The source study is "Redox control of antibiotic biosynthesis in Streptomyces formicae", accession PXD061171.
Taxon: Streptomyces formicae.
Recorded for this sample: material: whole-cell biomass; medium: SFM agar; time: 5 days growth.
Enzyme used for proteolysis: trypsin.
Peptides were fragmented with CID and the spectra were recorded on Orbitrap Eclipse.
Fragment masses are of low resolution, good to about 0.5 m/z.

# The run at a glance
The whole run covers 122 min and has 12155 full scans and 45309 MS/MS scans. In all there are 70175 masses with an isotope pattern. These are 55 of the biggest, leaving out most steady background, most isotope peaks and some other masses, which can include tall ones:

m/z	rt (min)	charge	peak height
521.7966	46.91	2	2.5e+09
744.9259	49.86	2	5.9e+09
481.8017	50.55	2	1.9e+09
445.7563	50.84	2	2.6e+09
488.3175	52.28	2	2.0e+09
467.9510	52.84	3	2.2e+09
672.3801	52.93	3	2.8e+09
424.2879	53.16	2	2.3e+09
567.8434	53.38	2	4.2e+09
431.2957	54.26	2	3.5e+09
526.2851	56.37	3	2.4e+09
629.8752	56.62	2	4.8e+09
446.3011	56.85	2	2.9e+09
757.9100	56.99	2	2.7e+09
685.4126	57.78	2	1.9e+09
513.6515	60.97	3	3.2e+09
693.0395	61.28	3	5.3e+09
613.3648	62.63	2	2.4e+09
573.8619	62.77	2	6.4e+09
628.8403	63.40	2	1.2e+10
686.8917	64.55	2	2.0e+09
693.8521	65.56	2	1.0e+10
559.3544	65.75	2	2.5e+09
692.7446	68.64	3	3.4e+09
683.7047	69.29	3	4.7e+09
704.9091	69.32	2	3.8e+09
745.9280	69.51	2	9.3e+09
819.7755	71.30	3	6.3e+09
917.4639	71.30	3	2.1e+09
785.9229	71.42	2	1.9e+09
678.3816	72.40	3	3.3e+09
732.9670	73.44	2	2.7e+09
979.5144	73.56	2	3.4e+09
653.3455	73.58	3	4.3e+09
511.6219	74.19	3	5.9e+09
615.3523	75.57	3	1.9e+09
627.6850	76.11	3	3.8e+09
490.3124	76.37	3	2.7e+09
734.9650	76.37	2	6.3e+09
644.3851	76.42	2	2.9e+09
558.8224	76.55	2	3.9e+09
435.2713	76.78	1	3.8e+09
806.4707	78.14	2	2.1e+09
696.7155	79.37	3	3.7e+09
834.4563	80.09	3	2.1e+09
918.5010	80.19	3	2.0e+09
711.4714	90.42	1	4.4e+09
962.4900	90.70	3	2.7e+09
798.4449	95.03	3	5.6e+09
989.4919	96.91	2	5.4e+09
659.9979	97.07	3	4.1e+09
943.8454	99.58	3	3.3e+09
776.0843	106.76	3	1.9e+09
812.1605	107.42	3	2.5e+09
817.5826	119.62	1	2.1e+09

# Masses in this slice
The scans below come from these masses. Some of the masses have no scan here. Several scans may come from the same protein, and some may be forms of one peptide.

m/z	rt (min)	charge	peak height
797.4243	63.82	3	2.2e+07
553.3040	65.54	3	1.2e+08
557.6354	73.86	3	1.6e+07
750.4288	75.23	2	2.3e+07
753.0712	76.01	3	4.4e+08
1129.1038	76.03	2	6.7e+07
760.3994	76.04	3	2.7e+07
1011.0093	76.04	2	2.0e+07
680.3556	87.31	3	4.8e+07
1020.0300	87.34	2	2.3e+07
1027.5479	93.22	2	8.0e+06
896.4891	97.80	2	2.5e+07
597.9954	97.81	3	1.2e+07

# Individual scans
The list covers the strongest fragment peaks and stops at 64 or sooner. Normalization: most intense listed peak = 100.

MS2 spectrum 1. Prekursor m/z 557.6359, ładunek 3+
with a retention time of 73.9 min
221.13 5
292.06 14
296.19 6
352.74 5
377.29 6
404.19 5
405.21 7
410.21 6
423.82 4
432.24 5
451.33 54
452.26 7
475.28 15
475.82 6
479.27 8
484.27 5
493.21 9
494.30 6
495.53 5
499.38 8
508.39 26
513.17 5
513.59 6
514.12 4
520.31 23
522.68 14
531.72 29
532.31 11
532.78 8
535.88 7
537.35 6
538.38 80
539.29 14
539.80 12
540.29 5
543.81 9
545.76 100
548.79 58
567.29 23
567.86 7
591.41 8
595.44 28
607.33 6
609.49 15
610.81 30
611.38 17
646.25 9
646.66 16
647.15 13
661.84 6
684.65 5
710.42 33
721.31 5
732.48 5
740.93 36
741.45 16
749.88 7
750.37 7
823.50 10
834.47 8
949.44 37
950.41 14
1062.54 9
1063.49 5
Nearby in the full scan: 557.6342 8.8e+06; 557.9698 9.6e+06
Assignments: y1 (451.33); y2 (538.38); y3 (609.49); y11^2 (749.88); b7 (721.31); b8 (834.47); b9 (949.44); b9^2 (475.28); b10 (1062.54); b10^2 (531.72); b11^2 (567.29); b12^2 (610.81); y2-18 (520.31); y3-18 (591.41); y9-18^2 (661.84); y11-18^2 (740.93); b10-18^2 (522.68); y1 13C (452.26); y2 13C (539.29); b9 13C (950.41); b10 13C (1063.49)
Candidates, best first:
1. TAGTQDFIDLASK(tmtpro): 0.99

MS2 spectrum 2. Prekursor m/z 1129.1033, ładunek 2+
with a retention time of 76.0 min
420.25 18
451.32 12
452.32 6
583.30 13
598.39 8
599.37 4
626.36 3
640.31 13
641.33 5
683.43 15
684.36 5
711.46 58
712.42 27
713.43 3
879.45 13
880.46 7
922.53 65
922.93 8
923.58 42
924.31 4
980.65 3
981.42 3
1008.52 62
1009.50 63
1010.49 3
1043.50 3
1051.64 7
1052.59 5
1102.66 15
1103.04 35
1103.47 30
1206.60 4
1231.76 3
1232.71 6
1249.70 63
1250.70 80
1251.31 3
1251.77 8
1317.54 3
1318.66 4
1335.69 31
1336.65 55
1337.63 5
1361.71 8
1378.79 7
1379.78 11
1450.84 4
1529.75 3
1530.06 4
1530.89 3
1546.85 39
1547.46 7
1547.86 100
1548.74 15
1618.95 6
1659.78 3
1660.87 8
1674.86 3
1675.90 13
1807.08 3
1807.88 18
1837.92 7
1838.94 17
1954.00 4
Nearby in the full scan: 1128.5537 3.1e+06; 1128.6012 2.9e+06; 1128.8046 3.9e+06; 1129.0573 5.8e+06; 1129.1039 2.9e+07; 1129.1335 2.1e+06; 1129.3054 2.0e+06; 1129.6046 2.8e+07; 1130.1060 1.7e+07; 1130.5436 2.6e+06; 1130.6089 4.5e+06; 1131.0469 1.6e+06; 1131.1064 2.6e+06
Assignments: y1 (451.32); y2 (598.39); y3 (711.46); y5 (922.53); y6 (1051.64); y8 (1249.70); y9 (1378.79); y11 (1546.85); y13 (1674.86); y14 (1837.92); b1 (420.25); b2 (583.30); b3 (640.31); b6 (879.45); b7 (1008.52); b9 (1206.60); b10 (1335.69); b13 (1659.78); b14 (1807.08); y8-18 (1231.76); y8-17 (1232.71); y9-17 (1361.71); b10-18 (1317.54); a4 (683.43); y2 13C (599.37); b3 13C (641.33); y3 13C (712.42); b6 13C (880.46); y6 13C (1052.59)
Candidates, best first:
1. (tmtpro)-DYGAPAEPTEPNLFK(tmtpro): 0.99

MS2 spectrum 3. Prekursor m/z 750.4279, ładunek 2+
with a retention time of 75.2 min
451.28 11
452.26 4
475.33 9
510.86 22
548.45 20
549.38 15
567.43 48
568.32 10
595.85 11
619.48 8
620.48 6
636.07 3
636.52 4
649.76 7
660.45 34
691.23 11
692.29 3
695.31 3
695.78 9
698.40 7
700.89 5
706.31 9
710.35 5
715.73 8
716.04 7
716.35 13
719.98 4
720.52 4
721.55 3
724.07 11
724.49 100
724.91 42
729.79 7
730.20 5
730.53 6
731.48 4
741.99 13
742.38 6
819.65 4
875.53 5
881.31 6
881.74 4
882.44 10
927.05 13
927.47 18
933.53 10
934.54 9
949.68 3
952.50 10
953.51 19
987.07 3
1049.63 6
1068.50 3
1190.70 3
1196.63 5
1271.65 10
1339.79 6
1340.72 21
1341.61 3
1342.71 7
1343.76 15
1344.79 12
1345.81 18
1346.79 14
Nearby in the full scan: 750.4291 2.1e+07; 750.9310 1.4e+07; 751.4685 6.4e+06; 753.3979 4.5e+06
Assignments: y1 (451.28); y2 (548.45); y3 (619.48); y5 (933.53); b2 (567.43); b4 (881.31); b5 (952.50); b6 (1049.63); y4-17 (730.53); b2 13C (568.32)
Candidates, best first:
1. (tmtpro)-FDWQAPK(tmtpro): 0.98

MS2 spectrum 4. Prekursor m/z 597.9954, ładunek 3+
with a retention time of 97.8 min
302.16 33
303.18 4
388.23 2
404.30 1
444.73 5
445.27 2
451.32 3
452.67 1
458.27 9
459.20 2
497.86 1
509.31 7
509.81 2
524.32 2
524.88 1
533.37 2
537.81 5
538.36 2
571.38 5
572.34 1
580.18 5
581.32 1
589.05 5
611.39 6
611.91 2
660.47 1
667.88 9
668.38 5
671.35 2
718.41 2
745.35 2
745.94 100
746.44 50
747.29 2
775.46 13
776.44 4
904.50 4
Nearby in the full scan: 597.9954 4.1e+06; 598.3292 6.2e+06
Assignments: y2 (302.16); y3 (458.27); y4 (571.38); y5 (718.41); y7 (904.50); b8^2 (537.81); b9^2 (611.39); b10^2 (667.88); b11^2 (745.94); y6 or b5 (775.46); y3 13C (459.20); y4 13C (572.34)
Candidates, best first:
1. (tmtpro)-VAGQDLEGFLRPW: 0.99

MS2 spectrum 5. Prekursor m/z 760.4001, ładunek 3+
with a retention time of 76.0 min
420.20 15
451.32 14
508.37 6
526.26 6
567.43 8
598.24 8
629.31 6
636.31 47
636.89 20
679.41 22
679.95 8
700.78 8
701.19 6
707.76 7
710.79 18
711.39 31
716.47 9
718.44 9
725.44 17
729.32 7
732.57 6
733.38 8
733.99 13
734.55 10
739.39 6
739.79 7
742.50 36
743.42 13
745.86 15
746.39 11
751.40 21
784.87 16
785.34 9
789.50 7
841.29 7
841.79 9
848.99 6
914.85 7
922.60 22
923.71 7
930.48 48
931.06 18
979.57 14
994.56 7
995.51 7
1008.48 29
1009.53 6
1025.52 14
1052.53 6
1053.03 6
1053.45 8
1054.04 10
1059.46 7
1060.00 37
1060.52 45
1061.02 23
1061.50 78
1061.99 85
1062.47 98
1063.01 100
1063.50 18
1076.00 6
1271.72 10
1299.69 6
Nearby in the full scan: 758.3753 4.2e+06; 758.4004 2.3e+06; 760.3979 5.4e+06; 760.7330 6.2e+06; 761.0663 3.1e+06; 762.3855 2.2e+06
Compared with scan 2, the neutral mass is about 21.99 Da heavier. Shared peaks include that scan's b1, b7, y1, y2 and y5. Shifted by that mass: that scan's y8 to 1271.72.
Assignments: y1 (451.32); y2 (598.24); y5 (922.60); y8 (1271.72); y8^2 (636.31); y9^2 (700.78); y13^2 (848.99); y14^2 (930.48); b1 (420.20); b7 (1008.48); b10^2 (679.41); b13^2 (841.79); b14^2 (914.85); b4 or y3 (711.39); y11^2 or b12^2 (784.87); y5 13C (923.71); b7 13C (1009.53)
Candidates, best first:
1. (tmtpro)-DYGAPAEPTEPNLFK(tmtpro), carrying a sodium ion in place of a proton (+21.982 Da) at an undetermined site: 0.90

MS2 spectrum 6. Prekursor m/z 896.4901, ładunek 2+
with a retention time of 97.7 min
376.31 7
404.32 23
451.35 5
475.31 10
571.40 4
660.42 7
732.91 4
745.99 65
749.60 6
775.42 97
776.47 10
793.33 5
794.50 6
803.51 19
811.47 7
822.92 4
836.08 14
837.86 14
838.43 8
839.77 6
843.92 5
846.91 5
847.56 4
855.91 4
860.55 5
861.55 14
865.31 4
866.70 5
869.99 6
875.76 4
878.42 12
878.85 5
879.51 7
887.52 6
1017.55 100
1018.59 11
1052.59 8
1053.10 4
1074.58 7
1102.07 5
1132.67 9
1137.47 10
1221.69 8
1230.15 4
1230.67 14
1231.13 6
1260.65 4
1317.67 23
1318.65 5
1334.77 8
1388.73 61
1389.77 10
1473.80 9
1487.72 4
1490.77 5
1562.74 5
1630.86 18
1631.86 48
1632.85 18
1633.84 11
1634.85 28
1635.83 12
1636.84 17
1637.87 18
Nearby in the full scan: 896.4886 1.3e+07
Assignments: y4 (571.40); y8 (1017.55); y9 (1132.67); y10 (1260.65); y11 (1317.67); y12 (1388.73); b1 (404.32); b2 (475.31); b4 (660.42); b8 (1074.58); b9 (1221.69); b10 (1334.77); b11 (1490.77); b11^2 (745.99); b11-17 (1473.80); a1 (376.31); a6 (860.55); y6 or b5 (775.42); y8 13C (1018.59); y11 13C (1318.65); y12 13C (1389.77)
Candidates, best first:
1. (tmtpro)-VAGQDLEGFLRPW: 0.99

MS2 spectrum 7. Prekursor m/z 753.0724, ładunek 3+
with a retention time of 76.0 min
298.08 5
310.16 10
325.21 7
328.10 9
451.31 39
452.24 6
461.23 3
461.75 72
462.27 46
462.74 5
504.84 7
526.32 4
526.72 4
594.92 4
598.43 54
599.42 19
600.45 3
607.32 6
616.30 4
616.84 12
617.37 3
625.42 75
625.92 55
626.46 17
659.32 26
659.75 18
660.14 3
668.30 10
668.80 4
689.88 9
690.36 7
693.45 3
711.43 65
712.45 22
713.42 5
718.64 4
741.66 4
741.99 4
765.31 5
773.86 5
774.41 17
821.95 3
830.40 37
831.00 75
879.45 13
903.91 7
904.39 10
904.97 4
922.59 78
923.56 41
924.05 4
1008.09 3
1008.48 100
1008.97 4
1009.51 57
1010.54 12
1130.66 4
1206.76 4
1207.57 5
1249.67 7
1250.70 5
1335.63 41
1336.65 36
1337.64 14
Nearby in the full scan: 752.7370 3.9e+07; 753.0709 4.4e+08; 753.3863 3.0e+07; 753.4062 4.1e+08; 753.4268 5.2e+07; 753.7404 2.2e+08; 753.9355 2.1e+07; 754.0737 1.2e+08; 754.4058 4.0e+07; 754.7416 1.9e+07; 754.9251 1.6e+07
Same neutral mass as scan 2, at another charge and at about the same time. Recurring here: scan 2's b6, b7, b10, y1, y2, y3, y5 and y8.
Assignments: y1 (451.31); y2 (598.43); y3 (711.43); y5 (922.59); y5^2 (461.75); y6^2 (526.32); y8 (1249.67); y8^2 (625.42); y9^2 (689.88); b6 (879.45); b7 (1008.48); b7^2 (504.84); b10 (1335.63); b10^2 (668.30); b13^2 (830.40); b14^2 (904.39); y8-18^2 (616.30); b9-18^2 (594.92); b10-18^2 (659.32); y1 13C (452.24); y2 13C (599.42); y3 13C (712.45); y5 13C (923.56); y8 13C (1250.70); b10 13C (1336.65)
Candidates, best first:
1. (tmtpro)-DYGAPAEPTEPNLFK(tmtpro): 0.99

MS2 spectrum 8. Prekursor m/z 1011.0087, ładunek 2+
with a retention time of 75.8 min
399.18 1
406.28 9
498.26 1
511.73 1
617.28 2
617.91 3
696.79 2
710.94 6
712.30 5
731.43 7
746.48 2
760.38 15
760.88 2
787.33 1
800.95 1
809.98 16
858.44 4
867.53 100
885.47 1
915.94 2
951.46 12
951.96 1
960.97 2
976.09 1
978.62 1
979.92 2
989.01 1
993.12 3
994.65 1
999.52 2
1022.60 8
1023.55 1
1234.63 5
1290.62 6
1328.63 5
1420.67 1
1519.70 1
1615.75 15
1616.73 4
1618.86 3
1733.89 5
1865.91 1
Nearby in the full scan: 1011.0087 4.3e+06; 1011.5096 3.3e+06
Assignments: y7 (787.33); y9 (999.52); y12 (1290.62); y15 (1615.75); b1 (406.28); b4 (731.43); b6 (885.47); b7 (1022.60); b9 (1234.63); b9^2 (617.91); b10 (1420.67); b10^2 (710.94); b11 (1519.70); b12 (1618.86); b12^2 (809.98); b13 (1733.89); b14^2 (915.94); b15^2 (951.46); b6-18 (867.53); b13-18^2 (858.44); b7 13C (1023.55); y15 13C (1616.73)
Candidates, best first:
1. (tmtpro)-TPPMPGHPDWVVDPAT: 0.99

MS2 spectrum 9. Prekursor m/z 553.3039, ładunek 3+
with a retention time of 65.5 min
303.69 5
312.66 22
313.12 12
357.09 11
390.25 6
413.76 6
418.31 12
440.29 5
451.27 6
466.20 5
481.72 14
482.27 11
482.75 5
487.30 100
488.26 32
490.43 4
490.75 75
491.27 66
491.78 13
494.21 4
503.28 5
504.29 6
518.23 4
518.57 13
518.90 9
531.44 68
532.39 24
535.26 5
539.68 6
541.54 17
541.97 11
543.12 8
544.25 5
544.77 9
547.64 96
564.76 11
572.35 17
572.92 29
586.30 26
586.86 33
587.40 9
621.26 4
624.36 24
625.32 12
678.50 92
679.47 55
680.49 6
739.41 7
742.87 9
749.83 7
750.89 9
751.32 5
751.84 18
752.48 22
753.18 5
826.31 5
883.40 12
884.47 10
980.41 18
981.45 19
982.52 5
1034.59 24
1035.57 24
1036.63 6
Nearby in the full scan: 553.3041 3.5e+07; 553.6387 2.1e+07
Assignments: y3 (390.25); y4 (487.30); y5 (624.36); y5^2 (312.66); y6 (739.41); y7 (826.31); y7^2 (413.76); y8 (883.40); y9 (980.41); y9^2 (490.75); y10^2 (564.76); b1 (418.31); b2 (531.44); b7 (1034.59); b8^2 (586.30); b11^2 (742.87); y9-18^2 (481.72); b6-18^2 (451.27); b3 or b10^2 (678.50); p-18^3 (547.64); y4 13C (488.26); b2 13C (532.39); y5 13C (625.32)
Candidates, best first:
1. (tmtpro)-LIFPGSDHPSQR: 0.99

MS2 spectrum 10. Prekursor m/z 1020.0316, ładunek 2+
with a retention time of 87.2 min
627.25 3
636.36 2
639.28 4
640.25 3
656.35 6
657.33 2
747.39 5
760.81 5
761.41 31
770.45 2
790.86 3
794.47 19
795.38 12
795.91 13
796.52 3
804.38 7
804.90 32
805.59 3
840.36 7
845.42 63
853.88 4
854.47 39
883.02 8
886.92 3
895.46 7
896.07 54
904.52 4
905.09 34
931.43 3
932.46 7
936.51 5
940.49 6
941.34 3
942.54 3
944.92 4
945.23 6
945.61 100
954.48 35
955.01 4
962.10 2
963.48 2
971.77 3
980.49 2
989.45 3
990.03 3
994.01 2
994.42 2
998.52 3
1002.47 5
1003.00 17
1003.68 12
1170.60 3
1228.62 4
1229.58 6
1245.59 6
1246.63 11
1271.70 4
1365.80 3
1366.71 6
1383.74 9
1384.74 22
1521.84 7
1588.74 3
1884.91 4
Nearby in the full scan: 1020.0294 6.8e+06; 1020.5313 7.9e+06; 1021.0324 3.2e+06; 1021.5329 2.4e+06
Assignments: y6 (656.35); y12 (1245.59); b4 (794.47); b6 (998.52); b10 (1383.74); b12^2 (804.90); b15^2 (954.48); y6-17 (639.28); y12-17 (1228.62); b6-18 (980.49); b10-18 (1365.80); b10-17 (1366.71); y6 13C (657.33); b4 13C (795.38)
Candidates, best first:
1. (tmtpro)-FNLDFGGNTLHSVTVN: 0.99

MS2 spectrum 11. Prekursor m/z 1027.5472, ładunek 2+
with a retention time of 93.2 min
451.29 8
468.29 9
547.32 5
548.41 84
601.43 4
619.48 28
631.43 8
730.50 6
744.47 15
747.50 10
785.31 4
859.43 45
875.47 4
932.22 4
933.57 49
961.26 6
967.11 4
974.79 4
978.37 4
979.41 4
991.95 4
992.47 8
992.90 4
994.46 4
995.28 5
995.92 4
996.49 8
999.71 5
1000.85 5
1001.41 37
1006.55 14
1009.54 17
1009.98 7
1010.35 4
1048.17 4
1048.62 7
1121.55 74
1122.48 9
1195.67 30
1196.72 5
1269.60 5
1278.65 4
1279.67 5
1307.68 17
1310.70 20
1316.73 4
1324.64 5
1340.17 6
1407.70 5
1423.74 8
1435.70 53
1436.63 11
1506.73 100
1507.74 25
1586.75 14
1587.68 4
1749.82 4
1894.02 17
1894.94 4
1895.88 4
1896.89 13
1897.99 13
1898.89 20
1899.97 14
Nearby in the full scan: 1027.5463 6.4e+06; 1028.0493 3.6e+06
Compared with scan 3, this peptide measures about 554.24 Da heavier. Recurring here: that scan's y1, y2, y3 and y5. Shifted by that mass: that scan's b2 to 1121.55 (b6 here), b4 to 1435.70 (b8 here), b5 to 1506.73 (b9 here).
Assignments: y1 (451.29); y2 (548.41); y3 (619.48); y4 (747.50); y5 (933.57); y6 (1048.62); y7 (1195.67); y8 (1310.70); y9 (1423.74); b1 (468.29); b2 (631.43); b3 (744.47); b4 (859.43); b5 (1006.55); b6 (1121.55); b7 (1307.68); b8 (1435.70); b9 (1506.73); y3-18 (601.43); y4-17 (730.50); a7 (1279.67); a8 (1407.70); y10 or b10-17 (1586.75); b6 13C (1122.48); y7 13C (1196.72); b8 13C (1436.63); b9 13C (1507.74)
Candidates, best first:
1. (tmtpro)-YYLDFDWQAPK(tmtpro): 0.99

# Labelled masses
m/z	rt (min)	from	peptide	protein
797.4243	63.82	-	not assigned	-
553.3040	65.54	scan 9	(tmtpro)-LIFPGSDHPSQR	Aminopeptidase N (A0A291Q3X4)
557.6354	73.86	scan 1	TAGTQDFIDLASK(tmtpro)	Aminopeptidase N (A0A291Q3X4)
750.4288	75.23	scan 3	(tmtpro)-FDWQAPK(tmtpro)	Aminopeptidase N (A0A291Q3X4)
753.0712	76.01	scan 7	(tmtpro)-DYGAPAEPTEPNLFK(tmtpro)	Aminopeptidase N (A0A291Q3X4)
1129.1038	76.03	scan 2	(tmtpro)-DYGAPAEPTEPNLFK(tmtpro)	Aminopeptidase N (A0A291Q3X4)
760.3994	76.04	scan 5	(tmtpro)-DYGAPAEPTEPNLFK(tmtpro) with a sodium ion in place of a proton (+21.982 Da) (unlocalised)	Aminopeptidase N (A0A291Q3X4)
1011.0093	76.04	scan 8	(tmtpro)-TPPMPGHPDWVVDPAT	Aminopeptidase N (A0A291Q3X4)
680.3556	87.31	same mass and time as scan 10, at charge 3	(tmtpro)-FNLDFGGNTLHSVTVN	Aminopeptidase N (A0A291Q3X4)
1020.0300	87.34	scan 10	(tmtpro)-FNLDFGGNTLHSVTVN	Aminopeptidase N (A0A291Q3X4)
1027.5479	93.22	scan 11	(tmtpro)-YYLDFDWQAPK(tmtpro)	Aminopeptidase N (A0A291Q3X4)
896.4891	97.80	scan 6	(tmtpro)-VAGQDLEGFLRPW	Aminopeptidase N (A0A291Q3X4)
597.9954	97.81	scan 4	(tmtpro)-VAGQDLEGFLRPW	Aminopeptidase N (A0A291Q3X4)

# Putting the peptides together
- Scans 1, 2, 3, 4, 5, 6, 7, 8, 9, 10 and 11: 8 peptides of Aminopeptidase N (KY5_1178, A0A291Q3X4). These scans cover residues 65-75, 95-110, 180-191, 394-408, 446-471 and 477-492 of its 492 residues.